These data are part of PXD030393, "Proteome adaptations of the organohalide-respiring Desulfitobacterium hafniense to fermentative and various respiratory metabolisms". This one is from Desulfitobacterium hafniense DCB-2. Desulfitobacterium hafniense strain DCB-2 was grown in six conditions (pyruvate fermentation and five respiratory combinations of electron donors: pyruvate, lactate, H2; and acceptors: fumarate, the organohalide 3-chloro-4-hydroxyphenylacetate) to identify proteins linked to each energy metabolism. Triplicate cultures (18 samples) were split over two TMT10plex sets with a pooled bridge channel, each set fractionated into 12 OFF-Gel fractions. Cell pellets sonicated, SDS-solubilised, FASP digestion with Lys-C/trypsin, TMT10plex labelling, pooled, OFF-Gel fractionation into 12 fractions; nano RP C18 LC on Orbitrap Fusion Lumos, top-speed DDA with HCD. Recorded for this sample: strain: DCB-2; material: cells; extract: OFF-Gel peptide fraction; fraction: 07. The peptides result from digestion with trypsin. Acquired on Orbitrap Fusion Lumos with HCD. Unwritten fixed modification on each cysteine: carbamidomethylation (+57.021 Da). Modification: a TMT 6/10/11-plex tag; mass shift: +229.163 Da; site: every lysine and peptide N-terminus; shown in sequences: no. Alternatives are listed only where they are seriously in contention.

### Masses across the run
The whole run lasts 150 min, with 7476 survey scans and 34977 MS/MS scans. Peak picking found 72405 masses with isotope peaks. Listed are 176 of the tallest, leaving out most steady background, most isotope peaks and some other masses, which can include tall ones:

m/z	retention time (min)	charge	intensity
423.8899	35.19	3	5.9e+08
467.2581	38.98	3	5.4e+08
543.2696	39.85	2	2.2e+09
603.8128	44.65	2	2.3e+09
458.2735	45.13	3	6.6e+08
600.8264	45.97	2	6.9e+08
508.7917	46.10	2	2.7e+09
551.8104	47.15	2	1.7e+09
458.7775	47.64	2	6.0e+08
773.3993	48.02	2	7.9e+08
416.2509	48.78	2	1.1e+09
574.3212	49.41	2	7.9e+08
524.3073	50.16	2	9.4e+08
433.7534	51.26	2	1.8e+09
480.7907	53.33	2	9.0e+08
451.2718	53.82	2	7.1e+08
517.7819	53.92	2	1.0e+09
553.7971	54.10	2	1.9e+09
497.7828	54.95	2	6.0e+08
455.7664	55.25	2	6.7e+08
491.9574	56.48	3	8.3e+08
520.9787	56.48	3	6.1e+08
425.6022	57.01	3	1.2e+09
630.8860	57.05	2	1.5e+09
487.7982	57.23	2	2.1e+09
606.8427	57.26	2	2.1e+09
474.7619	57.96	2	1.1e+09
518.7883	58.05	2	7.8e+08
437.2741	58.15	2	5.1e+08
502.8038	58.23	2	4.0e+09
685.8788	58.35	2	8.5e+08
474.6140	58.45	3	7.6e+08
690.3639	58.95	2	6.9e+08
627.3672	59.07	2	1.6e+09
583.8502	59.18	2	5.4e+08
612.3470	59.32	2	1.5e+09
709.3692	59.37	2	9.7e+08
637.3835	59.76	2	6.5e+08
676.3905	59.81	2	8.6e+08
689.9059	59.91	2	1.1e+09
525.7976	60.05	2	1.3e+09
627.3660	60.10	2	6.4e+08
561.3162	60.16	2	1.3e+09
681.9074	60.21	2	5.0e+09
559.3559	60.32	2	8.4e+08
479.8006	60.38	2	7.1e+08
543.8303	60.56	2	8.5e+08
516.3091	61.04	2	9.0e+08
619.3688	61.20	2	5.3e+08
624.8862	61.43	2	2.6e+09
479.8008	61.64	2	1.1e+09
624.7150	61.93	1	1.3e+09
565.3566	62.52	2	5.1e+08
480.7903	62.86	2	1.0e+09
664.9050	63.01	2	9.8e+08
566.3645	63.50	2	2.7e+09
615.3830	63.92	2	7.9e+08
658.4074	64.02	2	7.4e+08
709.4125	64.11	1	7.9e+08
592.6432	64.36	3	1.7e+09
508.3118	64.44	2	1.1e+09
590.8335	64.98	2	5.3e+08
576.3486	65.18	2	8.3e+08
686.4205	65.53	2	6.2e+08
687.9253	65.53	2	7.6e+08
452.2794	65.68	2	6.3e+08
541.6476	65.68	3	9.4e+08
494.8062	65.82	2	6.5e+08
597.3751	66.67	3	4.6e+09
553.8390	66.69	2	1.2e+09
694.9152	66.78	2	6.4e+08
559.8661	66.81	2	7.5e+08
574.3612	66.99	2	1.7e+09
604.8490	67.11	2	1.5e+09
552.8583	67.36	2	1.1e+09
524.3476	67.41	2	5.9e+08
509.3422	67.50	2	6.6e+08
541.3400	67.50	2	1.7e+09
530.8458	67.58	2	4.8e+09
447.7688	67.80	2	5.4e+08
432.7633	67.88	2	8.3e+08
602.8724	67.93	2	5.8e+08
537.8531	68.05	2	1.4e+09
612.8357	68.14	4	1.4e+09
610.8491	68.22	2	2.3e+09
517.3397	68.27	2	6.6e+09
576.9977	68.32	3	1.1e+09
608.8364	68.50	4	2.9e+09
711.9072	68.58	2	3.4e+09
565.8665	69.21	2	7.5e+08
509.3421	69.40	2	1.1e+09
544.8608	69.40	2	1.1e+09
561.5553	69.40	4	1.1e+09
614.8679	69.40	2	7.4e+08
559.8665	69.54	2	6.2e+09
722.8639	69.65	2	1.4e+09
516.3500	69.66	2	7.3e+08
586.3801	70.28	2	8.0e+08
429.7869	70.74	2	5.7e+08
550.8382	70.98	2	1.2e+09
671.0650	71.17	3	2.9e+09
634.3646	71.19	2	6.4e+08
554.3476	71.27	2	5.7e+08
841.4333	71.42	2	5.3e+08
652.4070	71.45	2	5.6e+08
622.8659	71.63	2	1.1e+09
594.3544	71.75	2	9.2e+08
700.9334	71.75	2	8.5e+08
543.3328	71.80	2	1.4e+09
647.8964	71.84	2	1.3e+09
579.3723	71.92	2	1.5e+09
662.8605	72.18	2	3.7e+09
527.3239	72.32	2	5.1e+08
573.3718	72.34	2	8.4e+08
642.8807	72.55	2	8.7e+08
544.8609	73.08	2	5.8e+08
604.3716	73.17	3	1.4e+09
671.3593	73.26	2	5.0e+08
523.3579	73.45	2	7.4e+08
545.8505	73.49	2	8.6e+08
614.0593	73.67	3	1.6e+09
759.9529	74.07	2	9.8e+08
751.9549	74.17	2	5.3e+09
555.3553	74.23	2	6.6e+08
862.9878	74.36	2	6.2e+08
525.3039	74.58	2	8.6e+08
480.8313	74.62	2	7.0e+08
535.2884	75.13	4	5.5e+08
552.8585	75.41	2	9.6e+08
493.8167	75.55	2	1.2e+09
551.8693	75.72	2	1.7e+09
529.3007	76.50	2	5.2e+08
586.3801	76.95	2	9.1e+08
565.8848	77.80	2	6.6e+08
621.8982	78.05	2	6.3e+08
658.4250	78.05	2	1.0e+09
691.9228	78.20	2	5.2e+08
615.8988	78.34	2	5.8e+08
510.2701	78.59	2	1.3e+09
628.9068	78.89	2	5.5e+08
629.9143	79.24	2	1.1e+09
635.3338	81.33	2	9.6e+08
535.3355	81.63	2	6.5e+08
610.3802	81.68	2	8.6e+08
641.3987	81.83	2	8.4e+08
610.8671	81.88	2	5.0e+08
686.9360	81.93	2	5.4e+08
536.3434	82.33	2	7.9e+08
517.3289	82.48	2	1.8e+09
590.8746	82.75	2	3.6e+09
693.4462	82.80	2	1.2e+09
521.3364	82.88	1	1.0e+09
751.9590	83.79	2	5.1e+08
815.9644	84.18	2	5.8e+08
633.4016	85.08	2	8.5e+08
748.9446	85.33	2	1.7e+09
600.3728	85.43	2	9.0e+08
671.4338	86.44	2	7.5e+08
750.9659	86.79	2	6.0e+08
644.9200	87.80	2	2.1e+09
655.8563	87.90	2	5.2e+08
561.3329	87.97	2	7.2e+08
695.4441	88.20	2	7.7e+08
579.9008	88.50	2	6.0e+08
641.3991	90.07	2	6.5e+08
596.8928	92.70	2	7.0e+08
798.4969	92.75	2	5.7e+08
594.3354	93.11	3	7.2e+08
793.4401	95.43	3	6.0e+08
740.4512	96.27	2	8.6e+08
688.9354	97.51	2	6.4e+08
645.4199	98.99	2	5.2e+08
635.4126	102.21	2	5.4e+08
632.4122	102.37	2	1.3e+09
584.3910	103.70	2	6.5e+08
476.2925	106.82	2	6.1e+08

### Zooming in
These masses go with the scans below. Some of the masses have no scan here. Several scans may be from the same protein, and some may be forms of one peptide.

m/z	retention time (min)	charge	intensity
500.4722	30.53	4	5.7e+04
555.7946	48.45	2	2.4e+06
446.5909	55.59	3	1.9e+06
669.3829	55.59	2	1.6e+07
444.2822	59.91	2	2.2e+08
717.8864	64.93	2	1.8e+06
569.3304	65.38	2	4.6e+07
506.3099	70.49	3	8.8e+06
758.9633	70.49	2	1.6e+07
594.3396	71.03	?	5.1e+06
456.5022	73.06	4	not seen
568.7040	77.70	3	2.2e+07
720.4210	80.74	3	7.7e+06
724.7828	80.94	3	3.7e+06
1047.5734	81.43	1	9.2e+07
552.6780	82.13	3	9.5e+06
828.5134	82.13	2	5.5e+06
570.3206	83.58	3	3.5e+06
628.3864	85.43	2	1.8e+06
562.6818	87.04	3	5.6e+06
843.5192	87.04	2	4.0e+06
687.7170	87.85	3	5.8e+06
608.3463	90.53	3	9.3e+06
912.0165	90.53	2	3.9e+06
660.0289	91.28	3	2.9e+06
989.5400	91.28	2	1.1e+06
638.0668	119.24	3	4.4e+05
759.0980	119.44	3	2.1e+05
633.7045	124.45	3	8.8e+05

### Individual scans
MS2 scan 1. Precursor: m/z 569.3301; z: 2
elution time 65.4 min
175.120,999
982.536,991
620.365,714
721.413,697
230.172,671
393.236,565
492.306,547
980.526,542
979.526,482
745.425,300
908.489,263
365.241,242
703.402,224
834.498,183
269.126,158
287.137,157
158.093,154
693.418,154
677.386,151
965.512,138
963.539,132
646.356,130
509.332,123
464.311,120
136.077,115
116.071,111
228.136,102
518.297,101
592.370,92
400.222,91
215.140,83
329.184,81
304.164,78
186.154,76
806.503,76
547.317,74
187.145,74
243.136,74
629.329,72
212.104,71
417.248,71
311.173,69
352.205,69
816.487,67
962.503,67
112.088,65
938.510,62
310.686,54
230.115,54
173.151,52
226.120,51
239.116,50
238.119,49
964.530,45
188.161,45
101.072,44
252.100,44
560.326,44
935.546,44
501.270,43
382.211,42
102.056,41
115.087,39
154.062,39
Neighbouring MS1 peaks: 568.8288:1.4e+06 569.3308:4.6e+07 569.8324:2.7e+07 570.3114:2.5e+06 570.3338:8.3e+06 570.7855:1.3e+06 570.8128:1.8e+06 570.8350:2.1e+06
Proposed peptides: {"YVQTLER": "very strong"}
Protein: Glycerol operon regulatory protein (Dhaf_4386, B8FVI9)
Peak annotations: {"175.120": "y1+", "620.365": "b3+", "721.413": "b4+", "230.172": "tag ion", "393.236": "b1+", "492.306": "b2+", "745.425": "y6+", "365.241": "a1+", "703.402": "b4-H2O+", "834.498": "b5+", "287.137": "y2-NH3+", "158.093": "y1-NH3+", "693.418": "a4+", "963.539": "b6+", "646.356": "y5+", "464.311": "a2+", "136.077": "Y immonium", "228.136": "int. VQ", "518.297": "y4+", "592.370": "a3+", "400.222": "y3-NH3+", "215.140": "int. TL", "329.184": "int. VQT", "304.164": "y2+", "806.503": "a5+", "187.145": "int. TL-CO", "243.136": "int. LE", "629.329": "y5-NH3+", "212.104": "int. QT-H2O", "417.248": "y3+", "311.173": "int. VQT-H2O", "816.487": "b5-H2O+", "112.088": "R-NH3 immonium", "230.115": "int. QT", "101.072": "Q immonium", "560.326": "p-H2O++", "935.546": "a6+", "501.270": "y4-NH3+", "102.056": "E immonium"}

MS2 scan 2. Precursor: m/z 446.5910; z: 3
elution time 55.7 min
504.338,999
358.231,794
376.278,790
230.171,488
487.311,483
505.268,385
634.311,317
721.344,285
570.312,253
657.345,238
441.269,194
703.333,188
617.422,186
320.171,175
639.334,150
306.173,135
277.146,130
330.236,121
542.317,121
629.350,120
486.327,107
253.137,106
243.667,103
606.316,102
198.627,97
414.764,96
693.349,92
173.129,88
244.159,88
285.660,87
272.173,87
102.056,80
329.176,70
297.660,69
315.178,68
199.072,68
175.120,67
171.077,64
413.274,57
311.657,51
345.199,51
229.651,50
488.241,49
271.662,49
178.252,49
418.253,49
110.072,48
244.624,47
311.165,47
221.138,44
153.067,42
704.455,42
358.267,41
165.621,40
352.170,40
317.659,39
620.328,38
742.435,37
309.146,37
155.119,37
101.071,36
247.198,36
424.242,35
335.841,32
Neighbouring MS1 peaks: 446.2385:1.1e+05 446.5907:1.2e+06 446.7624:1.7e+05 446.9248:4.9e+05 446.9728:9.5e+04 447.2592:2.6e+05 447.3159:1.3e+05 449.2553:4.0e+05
Proposed peptides: {"QM(ox)ESIQK": "very strong"}
Protein: Methyl-accepting chemotaxis sensory transducer with Cache sensor (Dhaf_0079, B8FY43)
Peak annotations: {"504.338": "y2+", "358.231": "b1+", "376.278": "y1+", "230.171": "tag ion", "487.311": "y2-NH3+", "505.268": "b2+", "634.311": "b3+", "721.344": "b4+", "570.312": "b3-CH4SO+", "657.345": "b4-CH4SO+", "441.269": "b2-CH4SO+", "703.333": "b4-H2O+", "617.422": "y3+", "330.236": "a1+", "486.327": "y2-H2O+", "606.316": "a3+", "693.349": "a4+", "244.159": "y2-NH3++", "102.056": "E immonium", "488.241": "b2-NH3+", "704.455": "y4+", "358.267": "y1-H2O+", "101.071": "Q immonium"}

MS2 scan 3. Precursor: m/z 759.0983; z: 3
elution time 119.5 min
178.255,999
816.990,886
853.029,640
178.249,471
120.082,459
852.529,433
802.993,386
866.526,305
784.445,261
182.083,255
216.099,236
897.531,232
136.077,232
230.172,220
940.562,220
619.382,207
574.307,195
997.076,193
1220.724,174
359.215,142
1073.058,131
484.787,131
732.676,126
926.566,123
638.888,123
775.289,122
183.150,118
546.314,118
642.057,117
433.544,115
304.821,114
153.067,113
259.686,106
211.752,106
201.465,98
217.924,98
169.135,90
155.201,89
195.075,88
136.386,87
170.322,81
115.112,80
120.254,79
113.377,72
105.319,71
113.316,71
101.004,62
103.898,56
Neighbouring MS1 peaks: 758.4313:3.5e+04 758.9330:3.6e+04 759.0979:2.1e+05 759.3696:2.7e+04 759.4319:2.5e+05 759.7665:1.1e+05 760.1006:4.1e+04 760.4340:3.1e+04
Proposed peptides: {"EQSPLLALRPIGQVFNTY": "very strong"}
Protein: DNA mismatch repair protein MutL (mutL, B8FWE6)
Peak annotations: {"816.990": "b13++", "120.082": "F immonium", "866.526": "b14++", "784.445": "b5+", "182.083": "y1+", "897.531": "b6+", "136.077": "Y immonium", "230.172": "tag ion", "619.382": "b9++", "574.307": "b3+", "997.076": "b16++", "1220.724": "b9-NH3+", "359.215": "b1+", "546.314": "a3+"}

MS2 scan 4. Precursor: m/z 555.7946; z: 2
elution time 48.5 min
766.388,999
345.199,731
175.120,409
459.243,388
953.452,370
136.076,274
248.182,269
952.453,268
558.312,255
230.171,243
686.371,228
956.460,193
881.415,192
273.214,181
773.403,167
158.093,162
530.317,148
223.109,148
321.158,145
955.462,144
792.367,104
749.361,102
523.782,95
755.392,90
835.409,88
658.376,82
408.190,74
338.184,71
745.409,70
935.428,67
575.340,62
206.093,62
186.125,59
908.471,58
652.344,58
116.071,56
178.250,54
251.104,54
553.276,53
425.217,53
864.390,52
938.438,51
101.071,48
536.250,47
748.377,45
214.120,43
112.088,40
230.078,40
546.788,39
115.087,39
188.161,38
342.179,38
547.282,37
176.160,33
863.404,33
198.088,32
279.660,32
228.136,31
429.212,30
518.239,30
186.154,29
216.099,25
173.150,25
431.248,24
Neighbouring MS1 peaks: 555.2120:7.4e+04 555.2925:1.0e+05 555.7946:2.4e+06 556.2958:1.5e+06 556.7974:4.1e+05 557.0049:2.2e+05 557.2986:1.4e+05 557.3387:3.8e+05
Proposed peptides: {"N(deam)NVQSYR": "very strong"}
Protein: Methyl-accepting chemotaxis sensory transducer with Cache sensor (Dhaf_0079, B8FY43)
Peak annotations: {"766.388": "y6+", "345.199": "b1+", "175.120": "y1+", "459.243": "b2+", "136.076": "Y immonium", "558.312": "b3+", "230.171": "tag ion", "686.371": "b4+", "773.403": "b5+", "158.093": "y1-NH3+", "530.317": "a3+", "223.109": "int. SY-CO", "321.158": "y2-NH3+", "749.361": "y6-NH3+", "755.392": "b5-H2O+", "658.376": "a4+", "408.190": "y3-NH3+", "338.184": "y2+", "745.409": "a5+", "186.125": "int. NV-CO", "652.344": "y5+", "251.104": "int. SY", "553.276": "y4+", "425.217": "y3+", "101.071": "Q immonium", "536.250": "y4-NH3+", "748.377": "y6-H2O+", "214.120": "int. NV", "112.088": "R-NH3 immonium", "546.788": "p-H2O++", "342.179": "int. NVQ", "547.282": "p-NH3++", "198.088": "int. QS-H2O", "228.136": "int. VQ", "429.212": "int. NVQS", "216.099": "int. QS", "431.248": "a2+"}

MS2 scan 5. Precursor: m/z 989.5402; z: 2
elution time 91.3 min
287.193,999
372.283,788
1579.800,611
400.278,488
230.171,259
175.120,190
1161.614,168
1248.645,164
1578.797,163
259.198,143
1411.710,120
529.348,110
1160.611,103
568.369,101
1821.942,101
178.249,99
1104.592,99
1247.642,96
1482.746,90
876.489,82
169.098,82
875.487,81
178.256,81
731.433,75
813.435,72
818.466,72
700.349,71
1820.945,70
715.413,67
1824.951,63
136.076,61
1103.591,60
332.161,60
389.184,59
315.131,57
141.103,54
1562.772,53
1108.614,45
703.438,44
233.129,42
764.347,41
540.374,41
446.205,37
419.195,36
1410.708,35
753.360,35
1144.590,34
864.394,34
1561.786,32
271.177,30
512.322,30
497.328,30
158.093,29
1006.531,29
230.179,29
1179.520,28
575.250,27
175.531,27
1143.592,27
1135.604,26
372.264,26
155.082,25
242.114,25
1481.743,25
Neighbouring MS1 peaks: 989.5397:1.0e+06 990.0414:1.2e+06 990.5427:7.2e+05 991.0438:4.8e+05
Proposed peptides: {"GIPAYSGPYQGEQLLR": "very strong"}
Protein: DNA mismatch repair protein MutL (mutL, B8FWE6)
Peak annotations: {"287.193": "b1+", "372.283": "a2+", "400.278": "b2+", "230.171": "tag ion", "175.120": "y1+", "1578.797": "y14+", "259.198": "a1+", "529.348": "y4+", "1160.611": "y10+", "568.369": "b4+", "1247.642": "y11+", "876.489": "b7+ isotope", "169.098": "int. PA", "875.487": "b7+", "731.433": "b5+", "818.466": "b6+", "715.413": "y6+", "136.076": "Y immonium", "1103.591": "y9+", "332.161": "int. PAY", "389.184": "int. PYQ", "315.131": "int. QGE", "141.103": "int. PA-CO", "703.438": "a5+", "540.374": "a4+", "446.205": "int. GPYQ", "419.195": "int. PAYS", "1410.708": "y12+", "1144.590": "y10-NH3+ isotope", "271.177": "y2-NH3+", "512.322": "y4-NH3+", "497.328": "b3+", "158.093": "y1-NH3+", "1006.531": "y8+", "575.250": "int. PYQGE", "1143.592": "y10-NH3+", "1135.604": "b9+", "155.082": "int. GP", "242.114": "int. SGP", "1481.743": "y13+"}

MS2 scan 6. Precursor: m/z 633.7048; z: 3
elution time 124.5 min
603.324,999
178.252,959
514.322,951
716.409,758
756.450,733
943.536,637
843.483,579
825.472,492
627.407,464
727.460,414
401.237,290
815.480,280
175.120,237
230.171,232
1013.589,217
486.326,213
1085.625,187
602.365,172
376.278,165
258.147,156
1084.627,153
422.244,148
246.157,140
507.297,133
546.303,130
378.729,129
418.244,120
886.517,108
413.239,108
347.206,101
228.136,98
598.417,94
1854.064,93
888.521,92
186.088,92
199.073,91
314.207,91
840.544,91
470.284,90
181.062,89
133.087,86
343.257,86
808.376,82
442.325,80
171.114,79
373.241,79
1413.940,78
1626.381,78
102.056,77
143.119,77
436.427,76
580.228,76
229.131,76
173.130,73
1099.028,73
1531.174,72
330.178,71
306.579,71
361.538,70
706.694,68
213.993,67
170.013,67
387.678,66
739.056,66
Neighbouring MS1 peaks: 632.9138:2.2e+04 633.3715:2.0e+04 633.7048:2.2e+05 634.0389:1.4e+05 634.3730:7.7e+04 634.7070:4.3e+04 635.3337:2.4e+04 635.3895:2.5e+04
Proposed peptides: {"GNLLESIGAVLGQATAR": "very strong"}
Protein: DNA mismatch repair protein MutL (mutL, B8FWE6)
Peak annotations: {"603.324": "y6+", "514.322": "b3+", "716.409": "y7+", "756.450": "b5+", "943.536": "y10+", "843.483": "b6+", "825.472": "b6-H2O+", "627.407": "b4+", "401.237": "b2+", "815.480": "y8+", "175.120": "y1+", "230.171": "tag ion", "1013.589": "b8+", "486.326": "a3+", "1085.625": "b9+ isotope", "258.147": "int. SIG", "1084.627": "b9+", "246.157": "y2+", "546.303": "y5+", "418.244": "y4+", "886.517": "y9+", "347.206": "y3+", "228.136": "int. NL", "186.088": "int. GQ", "171.114": "int. IG", "373.241": "a2+", "102.056": "E immonium", "143.119": "int. IG-CO", "229.131": "y2-NH3+", "330.178": "y3-NH3+"}

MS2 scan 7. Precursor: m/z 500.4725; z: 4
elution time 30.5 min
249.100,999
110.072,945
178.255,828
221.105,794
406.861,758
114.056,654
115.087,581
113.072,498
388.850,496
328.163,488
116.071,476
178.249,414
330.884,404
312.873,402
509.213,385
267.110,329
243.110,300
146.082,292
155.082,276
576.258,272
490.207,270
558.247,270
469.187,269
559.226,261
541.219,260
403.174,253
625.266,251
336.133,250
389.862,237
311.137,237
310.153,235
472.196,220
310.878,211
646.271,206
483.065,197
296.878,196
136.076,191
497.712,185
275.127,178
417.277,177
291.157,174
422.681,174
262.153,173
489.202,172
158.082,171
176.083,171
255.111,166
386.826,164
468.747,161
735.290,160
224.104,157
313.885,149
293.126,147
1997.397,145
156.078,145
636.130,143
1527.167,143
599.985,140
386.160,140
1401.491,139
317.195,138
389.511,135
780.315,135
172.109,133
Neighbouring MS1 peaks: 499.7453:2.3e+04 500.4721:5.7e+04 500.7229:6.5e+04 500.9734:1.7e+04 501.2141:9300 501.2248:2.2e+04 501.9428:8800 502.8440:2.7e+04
Proposed peptides: no reliable match

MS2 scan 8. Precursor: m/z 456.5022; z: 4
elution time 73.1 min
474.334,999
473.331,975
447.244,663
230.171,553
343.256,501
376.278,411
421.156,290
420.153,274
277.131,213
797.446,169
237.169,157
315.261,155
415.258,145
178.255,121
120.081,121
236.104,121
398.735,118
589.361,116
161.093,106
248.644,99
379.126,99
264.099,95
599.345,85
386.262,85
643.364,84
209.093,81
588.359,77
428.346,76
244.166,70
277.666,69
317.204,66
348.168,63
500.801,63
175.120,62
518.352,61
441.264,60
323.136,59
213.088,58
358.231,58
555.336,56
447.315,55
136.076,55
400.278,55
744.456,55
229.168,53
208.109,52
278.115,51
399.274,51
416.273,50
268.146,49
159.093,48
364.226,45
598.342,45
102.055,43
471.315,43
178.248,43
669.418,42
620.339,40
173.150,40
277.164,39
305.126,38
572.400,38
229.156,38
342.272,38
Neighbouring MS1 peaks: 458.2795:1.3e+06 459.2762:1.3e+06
Proposed peptides: not identified

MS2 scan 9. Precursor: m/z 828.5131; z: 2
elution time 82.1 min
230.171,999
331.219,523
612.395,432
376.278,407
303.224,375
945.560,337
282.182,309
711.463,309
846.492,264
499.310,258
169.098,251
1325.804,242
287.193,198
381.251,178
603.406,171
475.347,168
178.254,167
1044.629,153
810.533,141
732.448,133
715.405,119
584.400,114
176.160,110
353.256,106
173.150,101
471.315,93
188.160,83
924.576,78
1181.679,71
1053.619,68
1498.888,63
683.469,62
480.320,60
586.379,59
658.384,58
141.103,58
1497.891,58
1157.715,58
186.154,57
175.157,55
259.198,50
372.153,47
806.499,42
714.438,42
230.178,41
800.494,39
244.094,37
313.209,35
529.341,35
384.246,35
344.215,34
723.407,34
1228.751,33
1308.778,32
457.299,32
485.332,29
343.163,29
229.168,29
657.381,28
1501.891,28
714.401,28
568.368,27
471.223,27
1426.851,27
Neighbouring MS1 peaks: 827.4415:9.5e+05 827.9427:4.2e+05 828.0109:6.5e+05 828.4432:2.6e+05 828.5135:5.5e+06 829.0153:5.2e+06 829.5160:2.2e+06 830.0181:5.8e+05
Proposed peptides: {"TPALVVNEQVK": "very strong"}
Protein: Redox-active disulfide protein 2 (Dhaf_1221, B8G163)
Peak annotations: {"230.171": "tag ion", "331.219": "b1+", "612.395": "b4+", "376.278": "y1+", "303.224": "a1+", "945.560": "y6+", "282.182": "int. PAL", "711.463": "b5+", "846.492": "y5+", "499.310": "b3+", "169.098": "int. PA", "1325.804": "y10+", "381.251": "int. PALV", "603.406": "y3+", "475.347": "y2+", "1044.629": "y7+", "810.533": "b6+", "732.448": "y4+", "584.400": "a4+", "471.315": "a3+", "924.576": "b7+", "1181.679": "b9+", "1053.619": "b8+", "683.469": "a5+", "480.320": "int. PALVV", "586.379": "y3-NH3+", "141.103": "int. PA-CO", "1157.715": "y8+", "372.153": "int. NEQ", "714.438": "y4-H2O+", "244.094": "int. NE", "1228.751": "y9+", "1308.778": "y10-NH3+", "343.163": "int. VNE", "471.223": "int. VNEQ"}

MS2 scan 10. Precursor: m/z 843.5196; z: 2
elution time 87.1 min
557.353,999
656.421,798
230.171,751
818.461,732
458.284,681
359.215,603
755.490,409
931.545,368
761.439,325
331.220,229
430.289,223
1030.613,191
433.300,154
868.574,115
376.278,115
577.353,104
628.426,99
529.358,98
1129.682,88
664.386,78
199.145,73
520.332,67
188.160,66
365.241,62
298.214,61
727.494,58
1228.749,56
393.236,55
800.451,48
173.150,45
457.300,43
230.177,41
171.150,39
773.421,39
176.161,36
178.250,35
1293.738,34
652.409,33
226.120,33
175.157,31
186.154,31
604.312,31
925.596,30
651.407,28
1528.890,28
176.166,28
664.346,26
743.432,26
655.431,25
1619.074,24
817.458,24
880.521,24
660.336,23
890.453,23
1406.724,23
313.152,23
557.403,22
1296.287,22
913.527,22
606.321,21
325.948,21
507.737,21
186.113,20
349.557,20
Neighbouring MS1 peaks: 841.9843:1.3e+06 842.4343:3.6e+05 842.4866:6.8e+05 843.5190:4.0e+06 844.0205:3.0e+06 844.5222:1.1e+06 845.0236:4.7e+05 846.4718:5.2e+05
Proposed peptides: {"EVVVVIGPSGSGK": "very strong"}
Protein: ABC transporter related (Dhaf_4750, B8FYZ3)
Peak annotations: {"557.353": "b3+", "656.421": "b4+", "230.171": "tag ion", "818.461": "y7+", "458.284": "b2+", "359.215": "b1+", "755.490": "b5+", "931.545": "y8+", "761.439": "y6+", "331.220": "a1+", "430.289": "a2+", "1030.613": "y9+", "433.300": "y2+", "868.574": "b6+", "376.278": "y1+", "577.353": "y4+", "628.426": "a4+", "529.358": "a3+", "1129.682": "y10+", "664.386": "y5+", "199.145": "int. VV", "520.332": "y3+", "298.214": "int. VVV", "727.494": "a5+", "1228.749": "y11+", "800.451": "y7-H2O+", "171.150": "int. VV-CO", "925.596": "b7+", "743.432": "y6-H2O+", "913.527": "y8-H2O+"}

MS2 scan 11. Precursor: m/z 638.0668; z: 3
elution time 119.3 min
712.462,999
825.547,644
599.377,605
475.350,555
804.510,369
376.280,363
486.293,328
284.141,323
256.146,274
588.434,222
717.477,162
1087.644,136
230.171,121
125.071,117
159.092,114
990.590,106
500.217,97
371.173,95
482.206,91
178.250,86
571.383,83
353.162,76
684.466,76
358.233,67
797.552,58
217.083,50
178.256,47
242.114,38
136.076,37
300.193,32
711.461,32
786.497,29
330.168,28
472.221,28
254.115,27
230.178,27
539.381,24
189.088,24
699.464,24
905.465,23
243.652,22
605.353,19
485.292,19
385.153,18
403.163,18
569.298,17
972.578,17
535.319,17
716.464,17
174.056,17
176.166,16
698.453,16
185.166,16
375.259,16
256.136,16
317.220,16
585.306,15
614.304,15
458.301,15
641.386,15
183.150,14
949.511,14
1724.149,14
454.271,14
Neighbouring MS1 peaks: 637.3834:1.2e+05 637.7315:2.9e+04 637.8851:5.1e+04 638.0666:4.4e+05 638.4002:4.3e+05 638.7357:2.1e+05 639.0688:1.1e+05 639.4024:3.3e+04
Proposed peptides: {"QQLLIPWSEIVK": "very strong"}
Protein: Uncharacterized protein (Dhaf_0723, B8FW01)
Peak annotations: {"712.462": "b4+", "825.547": "b5+", "599.377": "b3+", "475.350": "y2+", "804.510": "y5+", "376.280": "y1+", "486.293": "b2+", "284.141": "int. PW", "256.146": "int. PW-CO", "588.434": "y3+", "717.477": "y4+", "1087.644": "y7+", "230.171": "tag ion", "159.092": "W immonium", "990.590": "y6+", "500.217": "int. PWSE", "371.173": "int. PWS", "571.383": "a3+", "353.162": "int. PWS-H2O", "684.466": "a4+", "358.233": "b1+", "797.552": "a5+", "217.083": "int. SE", "786.497": "y5-H2O+", "330.168": "int. SEI", "189.088": "int. SE-CO", "699.464": "y4-H2O+", "385.153": "int. WSE-H2O", "403.163": "int. WSE", "972.578": "y6-H2O+", "535.319": "y7-H2O++", "458.301": "a2+"}

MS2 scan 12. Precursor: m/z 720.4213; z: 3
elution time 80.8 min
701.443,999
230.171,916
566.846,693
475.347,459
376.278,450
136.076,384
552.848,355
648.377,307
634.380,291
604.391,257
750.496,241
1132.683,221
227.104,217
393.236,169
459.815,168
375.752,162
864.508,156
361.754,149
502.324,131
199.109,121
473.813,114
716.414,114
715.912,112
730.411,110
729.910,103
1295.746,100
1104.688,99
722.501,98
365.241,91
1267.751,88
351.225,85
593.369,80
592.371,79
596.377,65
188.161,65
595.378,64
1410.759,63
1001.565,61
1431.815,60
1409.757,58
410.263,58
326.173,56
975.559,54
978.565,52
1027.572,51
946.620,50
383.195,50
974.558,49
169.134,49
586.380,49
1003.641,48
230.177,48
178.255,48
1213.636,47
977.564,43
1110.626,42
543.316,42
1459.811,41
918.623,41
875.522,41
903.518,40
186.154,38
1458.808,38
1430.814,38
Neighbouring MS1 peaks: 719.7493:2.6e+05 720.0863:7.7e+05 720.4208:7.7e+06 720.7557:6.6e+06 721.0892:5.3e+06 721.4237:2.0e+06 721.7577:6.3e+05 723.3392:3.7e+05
Proposed peptides: {"YKPVGEYYPEVK": "very strong"}
Protein: Histidinol-phosphatase (Dhaf_4086, B8FT79)
Peak annotations: {"701.443": "y4+", "230.171": "tag ion", "566.846": "b6++", "475.347": "y2+", "376.278": "y1+", "136.076": "Y immonium", "648.377": "b7++", "604.391": "y3+", "750.496": "b2+", "1132.683": "b6+", "227.104": "int. PE", "393.236": "b1+", "375.752": "b2++", "864.508": "y5+", "502.324": "b5++", "199.109": "int. PE-CO", "473.813": "b4++", "730.411": "b8++ isotope", "729.910": "b8++", "1295.746": "b7+", "1104.688": "a6+", "722.501": "a2+", "365.241": "a1+", "1267.751": "a7+", "351.225": "y4++", "1410.759": "y10+ isotope", "1431.815": "a8+ isotope", "1409.757": "y10+", "326.173": "int. PEV", "1027.572": "y6+", "946.620": "b4+", "383.195": "int. PVGE", "586.380": "y3-H2O+", "1003.641": "b5+", "1213.636": "y8+", "1459.811": "b8+ isotope", "918.623": "a4+", "1458.808": "b8+", "1430.814": "a8+"}

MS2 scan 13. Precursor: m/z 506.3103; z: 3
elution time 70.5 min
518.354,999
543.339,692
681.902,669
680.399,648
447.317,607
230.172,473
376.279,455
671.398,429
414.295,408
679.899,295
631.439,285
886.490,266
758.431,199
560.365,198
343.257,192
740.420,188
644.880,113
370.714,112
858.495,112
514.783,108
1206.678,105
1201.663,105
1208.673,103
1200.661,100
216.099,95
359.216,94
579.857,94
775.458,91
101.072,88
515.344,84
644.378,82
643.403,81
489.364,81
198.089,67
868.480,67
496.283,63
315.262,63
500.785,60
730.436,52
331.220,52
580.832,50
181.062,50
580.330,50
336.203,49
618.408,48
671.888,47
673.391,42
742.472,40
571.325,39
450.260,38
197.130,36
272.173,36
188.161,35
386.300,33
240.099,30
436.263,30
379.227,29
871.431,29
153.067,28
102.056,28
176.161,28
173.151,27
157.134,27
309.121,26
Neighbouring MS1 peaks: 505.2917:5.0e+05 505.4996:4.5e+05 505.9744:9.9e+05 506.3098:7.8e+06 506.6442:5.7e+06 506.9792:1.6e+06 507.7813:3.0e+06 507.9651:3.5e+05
Proposed peptides: {"LAEQSQIAAK": "very strong"}
Protein: Methyl-accepting chemotaxis sensory transducer with Cache sensor (Dhaf_0079, B8FY43)
Peak annotations: {"518.354": "y3+", "543.339": "b3+", "447.317": "y2+", "230.172": "tag ion", "376.279": "y1+", "671.398": "b4+", "414.295": "b2+", "631.439": "y4+", "886.490": "b6+", "758.431": "b5+", "343.257": "b1+", "740.420": "b5-H2O+", "858.495": "a6+", "216.099": "int. QS", "101.072": "Q immonium", "515.344": "a3+", "643.403": "a4+", "198.089": "int. QS-H2O", "868.480": "b6-H2O+", "315.262": "a1+", "730.436": "a5+", "742.472": "y5-NH3+", "386.300": "a2+", "102.056": "E immonium"}

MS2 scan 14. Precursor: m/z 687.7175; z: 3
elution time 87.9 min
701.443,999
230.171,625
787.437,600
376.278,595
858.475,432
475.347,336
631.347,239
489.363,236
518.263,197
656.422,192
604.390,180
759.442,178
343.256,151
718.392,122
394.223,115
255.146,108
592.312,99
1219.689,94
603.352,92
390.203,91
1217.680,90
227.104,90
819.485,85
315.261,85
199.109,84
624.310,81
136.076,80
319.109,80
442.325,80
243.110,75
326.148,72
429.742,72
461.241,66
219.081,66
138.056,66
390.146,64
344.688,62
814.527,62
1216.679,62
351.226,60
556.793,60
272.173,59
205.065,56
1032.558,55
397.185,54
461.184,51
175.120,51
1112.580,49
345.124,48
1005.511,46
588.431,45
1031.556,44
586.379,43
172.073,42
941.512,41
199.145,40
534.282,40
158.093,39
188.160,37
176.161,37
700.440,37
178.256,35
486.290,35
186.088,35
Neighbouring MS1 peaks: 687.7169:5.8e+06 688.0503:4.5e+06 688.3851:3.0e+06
Proposed peptides: {"CAGLGVAM(ox)GNALPEVK": "very strong"}
Protein: Cof-like hydrolase (Dhaf_4730, B8FYX3)
Peak annotations: {"701.443": "y4+", "230.171": "tag ion", "787.437": "b6+", "376.278": "y1+", "858.475": "b7+", "475.347": "y2+", "631.347": "b4+", "518.263": "b3+", "604.390": "y3+", "759.442": "a6+", "603.352": "a4+", "390.203": "b1+", "227.104": "int. PE", "199.109": "int. PE-CO", "319.109": "int. M(ox)GN", "243.110": "int. GNA", "461.241": "b2+", "219.081": "int. AM(ox)", "390.146": "int. AM(ox)GN", "814.527": "y5+", "351.226": "y4++", "205.065": "int. M(ox)G", "1112.580": "b10-CH4SO+", "1005.511": "b8+", "586.379": "y3-H2O+", "172.073": "int. GN", "941.512": "b8-CH4SO+", "158.093": "int. NA-CO", "186.088": "int. NA"}

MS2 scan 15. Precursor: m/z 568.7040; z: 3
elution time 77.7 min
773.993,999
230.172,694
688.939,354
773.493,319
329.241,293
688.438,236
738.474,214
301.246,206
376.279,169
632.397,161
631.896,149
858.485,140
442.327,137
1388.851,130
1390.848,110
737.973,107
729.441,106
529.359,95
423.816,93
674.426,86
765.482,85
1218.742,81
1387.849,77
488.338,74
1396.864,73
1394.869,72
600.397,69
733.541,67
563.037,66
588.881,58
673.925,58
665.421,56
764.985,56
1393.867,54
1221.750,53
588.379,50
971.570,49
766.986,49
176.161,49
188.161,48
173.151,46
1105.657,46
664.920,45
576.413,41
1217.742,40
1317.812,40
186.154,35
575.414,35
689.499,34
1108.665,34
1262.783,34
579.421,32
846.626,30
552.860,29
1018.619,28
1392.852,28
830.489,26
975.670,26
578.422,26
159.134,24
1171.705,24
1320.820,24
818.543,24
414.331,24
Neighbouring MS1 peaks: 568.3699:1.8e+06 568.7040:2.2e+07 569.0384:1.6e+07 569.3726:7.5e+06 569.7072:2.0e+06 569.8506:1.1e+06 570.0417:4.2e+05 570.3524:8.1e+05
Proposed peptides: {"VLSAEEIKK": "very strong"}
Protein: Redox-active disulfide protein 2 (Dhaf_1221, B8G163)
Peak annotations: {"230.172": "tag ion", "688.939": "y8++ isotope", "329.241": "b1+", "688.438": "y8++", "301.246": "a1+", "376.279": "y1+", "632.397": "y7++ isotope", "631.896": "y7++", "858.485": "b6+", "442.327": "b2+", "729.441": "b5+", "529.359": "b3+", "423.816": "y3++", "488.338": "y4++", "600.397": "b4+", "733.541": "y2+", "588.881": "y6++ isotope", "665.421": "b8++ isotope", "588.379": "y6++", "971.570": "b7+", "664.920": "b8++", "1262.783": "y7+", "846.626": "y3+", "552.860": "y5++", "830.489": "a6+", "975.670": "y4+", "414.331": "a2+"}

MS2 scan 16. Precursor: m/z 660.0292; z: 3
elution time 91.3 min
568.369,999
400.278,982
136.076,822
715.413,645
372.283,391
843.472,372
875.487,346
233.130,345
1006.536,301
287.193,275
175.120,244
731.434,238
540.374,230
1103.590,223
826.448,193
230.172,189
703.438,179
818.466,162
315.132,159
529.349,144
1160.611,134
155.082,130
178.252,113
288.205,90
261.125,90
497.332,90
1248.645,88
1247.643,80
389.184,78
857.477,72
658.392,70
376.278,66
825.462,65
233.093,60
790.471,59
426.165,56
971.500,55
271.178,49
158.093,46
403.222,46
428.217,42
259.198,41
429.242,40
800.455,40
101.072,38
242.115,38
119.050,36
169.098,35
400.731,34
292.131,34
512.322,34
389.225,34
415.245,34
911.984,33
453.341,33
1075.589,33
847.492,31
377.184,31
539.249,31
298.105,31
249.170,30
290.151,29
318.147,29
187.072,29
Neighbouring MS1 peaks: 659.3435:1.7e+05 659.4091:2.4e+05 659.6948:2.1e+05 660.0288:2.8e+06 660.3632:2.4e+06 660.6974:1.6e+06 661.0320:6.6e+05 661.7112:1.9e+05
Same neutral mass as scan 5, at another charge and at about the same time. The peaks in common include scan 5's b7+, y1+, y4+, y6+, y8+, y9+, y10+ and y11+.
Proposed peptides: {"GIPAYSGPYQGEQLLR": "very strong"}
Protein: DNA mismatch repair protein MutL (mutL, B8FWE6)
Peak annotations: {"568.369": "b4+", "400.278": "b2+", "136.076": "Y immonium", "715.413": "y6+", "372.283": "a2+", "843.472": "y7+", "875.487": "b7+", "233.130": "int. PY-CO", "1006.536": "y8+", "287.193": "b1+", "175.120": "y1+", "731.434": "b5+", "540.374": "a4+", "1103.590": "y9+", "826.448": "y7-NH3+", "230.172": "tag ion", "703.438": "a5+", "818.466": "b6+", "315.132": "int. QGE", "529.349": "y4+", "1160.611": "y10+", "155.082": "int. GP", "288.205": "y2+", "261.125": "int. PY", "497.332": "b3+", "1248.645": "y11+ isotope", "1247.643": "y11+", "389.184": "int. PYQ", "857.477": "b7-H2O+", "658.392": "y5+", "825.462": "y7-H2O+", "790.471": "a6+", "271.178": "y2-NH3+", "158.093": "y1-NH3+", "428.217": "int. GEQL", "259.198": "a1+", "800.455": "b6-H2O+", "101.072": "Q immonium", "242.115": "int. SGP", "169.098": "int. PA", "292.131": "int. YQ", "512.322": "y4-NH3+", "847.492": "a7+", "318.147": "int. GPY", "187.072": "int. GE"}

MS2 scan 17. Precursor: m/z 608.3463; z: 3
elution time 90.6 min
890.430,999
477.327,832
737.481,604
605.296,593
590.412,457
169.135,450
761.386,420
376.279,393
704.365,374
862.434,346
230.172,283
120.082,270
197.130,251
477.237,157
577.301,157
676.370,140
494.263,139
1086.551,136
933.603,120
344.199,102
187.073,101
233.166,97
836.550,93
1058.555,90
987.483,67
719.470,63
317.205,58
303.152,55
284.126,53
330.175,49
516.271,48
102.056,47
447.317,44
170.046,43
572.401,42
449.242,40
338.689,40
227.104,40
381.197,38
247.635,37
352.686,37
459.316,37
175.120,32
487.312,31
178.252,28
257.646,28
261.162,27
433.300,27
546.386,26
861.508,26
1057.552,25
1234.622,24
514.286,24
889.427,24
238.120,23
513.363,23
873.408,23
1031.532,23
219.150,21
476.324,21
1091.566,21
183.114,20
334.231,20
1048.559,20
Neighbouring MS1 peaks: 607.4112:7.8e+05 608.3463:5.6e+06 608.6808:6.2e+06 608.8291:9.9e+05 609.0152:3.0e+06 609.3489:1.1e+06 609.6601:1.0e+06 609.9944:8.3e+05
Proposed peptides: {"SCQVGEPVFLTK": "very strong"}
Protein: Antitoxin (Dhaf_3301, B8G2G9)
Peak annotations: {"890.430": "b6+", "477.327": "y2+", "737.481": "y4+", "605.296": "b3+", "590.412": "y3+", "169.135": "int. PV-CO", "761.386": "b5+", "376.279": "y1+", "704.365": "b4+", "862.434": "a6+", "230.172": "tag ion", "120.082": "F immonium", "197.130": "int. PV", "477.237": "b2+", "577.301": "a3+", "676.370": "a4+", "1086.551": "b8+", "933.603": "y6+", "344.199": "int. PVF", "187.073": "int. GE", "233.166": "int. FL-CO", "836.550": "y5+", "1058.555": "a8+", "987.483": "b7+", "719.470": "y4-H2O+", "317.205": "b1+", "284.126": "int. GEP", "102.056": "E immonium", "572.401": "y3-H2O+", "449.242": "a2+", "227.104": "int. EP", "459.316": "y2-H2O+", "261.162": "int. FL", "873.408": "b6-NH3+"}

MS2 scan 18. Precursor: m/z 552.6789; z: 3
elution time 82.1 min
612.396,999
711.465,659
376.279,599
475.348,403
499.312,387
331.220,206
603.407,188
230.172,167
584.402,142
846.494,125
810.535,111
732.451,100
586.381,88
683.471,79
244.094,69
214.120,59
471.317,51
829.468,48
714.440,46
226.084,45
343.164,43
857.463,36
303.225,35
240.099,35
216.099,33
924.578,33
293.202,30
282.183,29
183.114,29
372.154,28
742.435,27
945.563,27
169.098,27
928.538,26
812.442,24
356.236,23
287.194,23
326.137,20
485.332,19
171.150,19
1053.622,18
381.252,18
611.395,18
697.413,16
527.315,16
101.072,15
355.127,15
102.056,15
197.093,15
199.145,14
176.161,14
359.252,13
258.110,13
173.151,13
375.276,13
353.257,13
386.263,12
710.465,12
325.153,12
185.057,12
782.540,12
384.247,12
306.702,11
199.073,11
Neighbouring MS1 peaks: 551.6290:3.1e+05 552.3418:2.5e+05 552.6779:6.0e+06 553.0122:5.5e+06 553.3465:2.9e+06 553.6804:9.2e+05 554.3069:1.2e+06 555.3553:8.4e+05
Same neutral mass as scan 9, in a different charge state and at about the same time. Recurring here: scan 9's b7+, b8+, y1+, y2+, y3+, y4+, y5+ and y6+.
Proposed peptides: {"TPALVVNEQVK": "very strong"}
Protein: Redox-active disulfide protein 2 (Dhaf_1221, B8G163)
Peak annotations: {"612.396": "b4+", "711.465": "b5+", "376.279": "y1+", "475.348": "y2+", "499.312": "b3+", "331.220": "b1+", "603.407": "y3+", "230.172": "tag ion", "584.402": "a4+", "846.494": "y5+", "810.535": "b6+", "732.451": "y4+", "586.381": "y3-NH3+", "683.471": "a5+", "244.094": "int. NE", "214.120": "int. VN", "471.317": "a3+", "829.468": "y5-NH3+", "714.440": "y4-H2O+", "226.084": "int. NE-H2O", "343.164": "int. VNE", "303.225": "a1+", "240.099": "int. EQ-H2O", "216.099": "int. NE-CO", "924.578": "b7+", "282.183": "int. PAL", "372.154": "int. NEQ", "945.563": "y6+", "169.098": "int. PA", "928.538": "y6-NH3+", "171.150": "int. VV-CO", "1053.622": "b8+", "381.252": "int. PALV", "101.072": "Q immonium", "102.056": "E immonium", "199.145": "int. VV", "359.252": "y1-NH3+", "258.110": "int. EQ", "325.153": "int. VNE-H2O", "782.540": "a6+"}

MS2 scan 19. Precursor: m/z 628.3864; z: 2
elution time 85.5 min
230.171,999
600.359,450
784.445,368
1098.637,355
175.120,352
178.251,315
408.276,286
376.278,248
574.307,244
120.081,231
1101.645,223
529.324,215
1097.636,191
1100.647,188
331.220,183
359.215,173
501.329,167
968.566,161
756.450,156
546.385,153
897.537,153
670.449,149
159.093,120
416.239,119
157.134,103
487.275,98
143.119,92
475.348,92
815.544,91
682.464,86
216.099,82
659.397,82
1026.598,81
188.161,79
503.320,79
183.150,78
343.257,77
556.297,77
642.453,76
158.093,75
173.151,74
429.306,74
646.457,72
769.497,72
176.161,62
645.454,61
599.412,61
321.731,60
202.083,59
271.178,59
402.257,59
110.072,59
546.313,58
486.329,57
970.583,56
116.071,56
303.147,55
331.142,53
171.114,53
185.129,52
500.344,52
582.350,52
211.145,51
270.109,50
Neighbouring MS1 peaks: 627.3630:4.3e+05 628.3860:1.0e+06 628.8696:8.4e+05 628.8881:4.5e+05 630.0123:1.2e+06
Compared with scan 3, this peptide measures about 1019.51 Da lighter. The peaks in common include scan 3's b1+, b3+, b5+ and b6+.
Proposed peptides: {"EQSPLLALR": "very strong"}
Protein: DNA mismatch repair protein MutL (mutL, B8FWE6)
Peak annotations: {"230.171": "tag ion", "784.445": "b5+", "175.120": "y1+", "574.307": "b3+", "331.220": "a1+", "359.215": "b1+", "968.566": "b7+", "756.450": "a5+", "897.537": "b6+", "487.275": "b2+", "682.464": "y6+", "556.297": "b3-H2O+", "158.093": "y1-NH3+", "769.497": "y7+", "271.178": "y2-NH3+", "546.313": "a3+"}

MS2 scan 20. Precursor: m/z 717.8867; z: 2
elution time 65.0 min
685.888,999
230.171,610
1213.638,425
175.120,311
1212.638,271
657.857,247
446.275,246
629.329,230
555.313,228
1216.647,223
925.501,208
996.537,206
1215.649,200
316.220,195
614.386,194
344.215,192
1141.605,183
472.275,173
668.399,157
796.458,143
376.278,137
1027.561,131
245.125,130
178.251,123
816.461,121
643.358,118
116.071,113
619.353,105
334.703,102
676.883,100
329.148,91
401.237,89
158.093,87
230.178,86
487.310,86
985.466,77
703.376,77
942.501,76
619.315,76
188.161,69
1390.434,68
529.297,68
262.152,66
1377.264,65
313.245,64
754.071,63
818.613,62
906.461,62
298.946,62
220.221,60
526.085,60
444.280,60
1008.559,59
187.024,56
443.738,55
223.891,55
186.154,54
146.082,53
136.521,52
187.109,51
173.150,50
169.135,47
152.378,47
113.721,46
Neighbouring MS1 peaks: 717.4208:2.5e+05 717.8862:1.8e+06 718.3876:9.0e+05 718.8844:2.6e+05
Proposed peptides: {"NGAM(ox)IQEAISR": "very strong"}
Protein: Cof-like hydrolase (Dhaf_4730, B8FYX3)
Peak annotations: {"685.888": "p-CH4SO++", "230.171": "tag ion", "175.120": "y1+", "446.275": "y4+", "555.313": "b4-CH4SO+", "925.501": "b7-CH4SO+", "996.537": "b8-CH4SO+", "316.220": "a1+", "344.215": "b1+", "472.275": "b3+", "668.399": "b5-CH4SO+", "796.458": "b6-CH4SO+", "1027.561": "y10-CH4SO+", "245.125": "y2-NH3+", "816.461": "y7+", "329.148": "int. QEA", "401.237": "b2+", "158.093": "y1-NH3+", "703.376": "y6+", "619.315": "b4+", "262.152": "y2+", "444.280": "a3+"}

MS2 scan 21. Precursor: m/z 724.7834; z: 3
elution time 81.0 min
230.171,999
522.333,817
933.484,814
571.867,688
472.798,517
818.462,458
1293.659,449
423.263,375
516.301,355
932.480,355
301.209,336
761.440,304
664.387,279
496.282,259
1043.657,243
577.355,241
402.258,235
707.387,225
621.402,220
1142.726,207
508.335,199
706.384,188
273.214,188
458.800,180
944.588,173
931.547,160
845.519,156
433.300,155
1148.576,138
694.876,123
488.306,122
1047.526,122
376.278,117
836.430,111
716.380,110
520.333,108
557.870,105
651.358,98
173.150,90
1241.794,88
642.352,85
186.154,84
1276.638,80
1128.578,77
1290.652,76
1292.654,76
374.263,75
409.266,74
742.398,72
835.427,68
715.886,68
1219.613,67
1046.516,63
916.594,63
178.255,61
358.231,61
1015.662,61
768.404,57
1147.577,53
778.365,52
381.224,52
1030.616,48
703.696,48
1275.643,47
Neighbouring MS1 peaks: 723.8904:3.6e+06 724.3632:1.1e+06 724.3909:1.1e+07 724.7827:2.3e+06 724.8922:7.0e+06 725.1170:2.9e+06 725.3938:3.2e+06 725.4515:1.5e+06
Relative to scan 10, the neutral mass is about 486.30 Da heavier. Shared peaks include scan 10's y2+, y3+, y4+, y5+, y6+, y7+, y8+ and y9+. Shifted by that mass: scan 10's b1+ to 845.519 (b3+ here), b2+ to 944.588 (b4+ here), b3+ to 1043.657 (b5+ here), b4+ to 1142.726 (b6+ here), b5+ to 1241.794 (b7+ here).
Proposed peptides: {"EKEVVVVIGPSGSGK": "very strong"}
Protein: ABC transporter related (Dhaf_4750, B8FYZ3)
Peak annotations: {"230.171": "tag ion", "522.333": "b5++", "571.867": "b6++", "472.798": "b4++", "818.462": "y7+", "423.263": "b3++", "761.440": "y6+", "664.387": "y5+", "1043.657": "b5+", "577.355": "y4+", "621.402": "b7++", "1142.726": "b6+", "944.588": "b4+", "931.547": "y8+", "845.519": "b3+", "433.300": "y2+", "376.278": "y1+", "520.333": "y3+", "1241.794": "b7+", "916.594": "a4+", "1015.662": "a5+", "381.224": "y6++", "1030.616": "y9+"}

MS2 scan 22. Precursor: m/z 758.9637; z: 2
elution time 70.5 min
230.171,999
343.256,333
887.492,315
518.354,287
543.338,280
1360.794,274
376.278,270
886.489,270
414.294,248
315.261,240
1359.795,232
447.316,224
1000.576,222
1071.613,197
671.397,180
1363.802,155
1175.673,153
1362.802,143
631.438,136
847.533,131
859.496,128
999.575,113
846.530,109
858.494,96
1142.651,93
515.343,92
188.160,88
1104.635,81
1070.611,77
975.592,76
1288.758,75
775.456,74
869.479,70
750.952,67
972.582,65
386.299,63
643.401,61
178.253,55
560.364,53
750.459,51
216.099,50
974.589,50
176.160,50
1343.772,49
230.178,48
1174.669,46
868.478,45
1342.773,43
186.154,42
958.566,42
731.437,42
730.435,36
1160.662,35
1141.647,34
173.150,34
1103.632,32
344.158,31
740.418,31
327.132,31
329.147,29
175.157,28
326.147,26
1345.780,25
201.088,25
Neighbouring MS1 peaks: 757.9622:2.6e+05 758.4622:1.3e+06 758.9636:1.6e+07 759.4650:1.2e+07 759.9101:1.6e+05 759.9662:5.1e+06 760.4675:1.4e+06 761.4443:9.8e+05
Same neutral mass as scan 13, at another charge and at about the same time. Recurring here: scan 13's b2+, b3+, b4+, b6+, y1+, y2+, y3+ and y4+.
Proposed peptides: {"LAEQSQIAAK": "very strong"}
Protein: Methyl-accepting chemotaxis sensory transducer with Cache sensor (Dhaf_0079, B8FY43)
Peak annotations: {"230.171": "tag ion", "343.256": "b1+", "518.354": "y3+", "543.338": "b3+", "376.278": "y1+", "886.489": "b6+", "414.294": "b2+", "315.261": "a1+", "447.316": "y2+", "671.397": "b4+", "631.438": "y4+", "999.575": "b7+", "846.530": "y6+", "858.494": "a6+", "515.343": "a3+", "1070.611": "b8+", "386.299": "a2+", "643.401": "a4+", "216.099": "int. QS", "974.589": "y7+", "1174.669": "y9+", "868.478": "b6-H2O+", "1141.647": "b9+", "1103.632": "y8+", "344.158": "int. QSQ", "740.418": "b5-H2O+", "329.147": "int. AEQ", "326.147": "int. QSQ-H2O", "201.088": "int. AE"}

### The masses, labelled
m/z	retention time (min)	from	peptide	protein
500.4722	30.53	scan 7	unknown	-
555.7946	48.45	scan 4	N(deam)NVQSYR	Methyl-accepting chemotaxis sensory transducer with Cache sensor (B8FY43)
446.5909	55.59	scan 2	QM(ox)ESIQK	Methyl-accepting chemotaxis sensory transducer with Cache sensor (B8FY43)
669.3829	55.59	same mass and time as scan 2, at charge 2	QM(ox)ESIQK	Methyl-accepting chemotaxis sensory transducer with Cache sensor (B8FY43)
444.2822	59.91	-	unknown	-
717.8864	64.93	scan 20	NGAM(ox)IQEAISR	Cof-like hydrolase (B8FYX3)
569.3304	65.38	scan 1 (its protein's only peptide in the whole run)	YVQTLER	Glycerol operon regulatory protein (B8FVI9) (rests on one peptide)
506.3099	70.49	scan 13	LAEQSQIAAK	Methyl-accepting chemotaxis sensory transducer with Cache sensor (B8FY43)
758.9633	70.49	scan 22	LAEQSQIAAK	Methyl-accepting chemotaxis sensory transducer with Cache sensor (B8FY43)
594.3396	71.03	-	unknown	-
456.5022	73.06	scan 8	unknown	-
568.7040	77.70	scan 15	VLSAEEIKK	Redox-active disulfide protein 2 (B8G163)
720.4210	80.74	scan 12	YKPVGEYYPEVK	Histidinol-phosphatase (B8FT79)
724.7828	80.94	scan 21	EKEVVVVIGPSGSGK	ABC transporter related (B8FYZ3)
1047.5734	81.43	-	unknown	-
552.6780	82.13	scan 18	TPALVVNEQVK	Redox-active disulfide protein 2 (B8G163)
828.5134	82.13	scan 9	TPALVVNEQVK	Redox-active disulfide protein 2 (B8G163)
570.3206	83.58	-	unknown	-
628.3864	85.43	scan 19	EQSPLLALR	mutL
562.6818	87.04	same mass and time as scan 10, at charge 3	EVVVVIGPSGSGK	ABC transporter related (B8FYZ3)
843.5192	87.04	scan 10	EVVVVIGPSGSGK	ABC transporter related (B8FYZ3)
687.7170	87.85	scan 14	CAGLGVAM(ox)GNALPEVK	Cof-like hydrolase (B8FYX3)
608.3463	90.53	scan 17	SCQVGEPVFLTK	Antitoxin (B8G2G9)
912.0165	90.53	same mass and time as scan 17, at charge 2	SCQVGEPVFLTK	Antitoxin (B8G2G9)
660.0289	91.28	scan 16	GIPAYSGPYQGEQLLR	mutL
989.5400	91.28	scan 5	GIPAYSGPYQGEQLLR	mutL
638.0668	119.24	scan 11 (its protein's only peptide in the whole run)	QQLLIPWSEIVK	Uncharacterized protein (B8FW01) (rests on one peptide)
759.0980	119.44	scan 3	EQSPLLALRPIGQVFNTY	mutL
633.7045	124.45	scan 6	GNLLESIGAVLGQATAR	mutL

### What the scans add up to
- Scans 2, 4, 13 and 22: 3 peptides of Methyl-accepting chemotaxis sensory transducer with Cache sensor (Dhaf_0079, B8FY43). These scans cover residues 37-43, 379-385 and 449-458 of its 588 residues.
- Scans 3, 5, 6, 16 and 19: 4 peptides of DNA mismatch repair protein MutL (mutL, B8FWE6). These scans cover residues 204-220, 535-552 and 634-649 of its 730 residues.
- Scans 9, 15 and 18: 2 peptides of Redox-active disulfide protein 2 (Dhaf_1221, B8G163). These scans cover residues 50-60 and 65-73 of its 76 residues.
- Scans 10 and 21: 2 peptides of ABC transporter related (Dhaf_4750, B8FYZ3). These scans cover residues 26-40 of its 239 residues.
- Scans 14 and 20: 2 peptides of Cof-like hydrolase (Dhaf_4730, B8FYX3). These scans cover residues 67-77 and 227-242 of its 270 residues.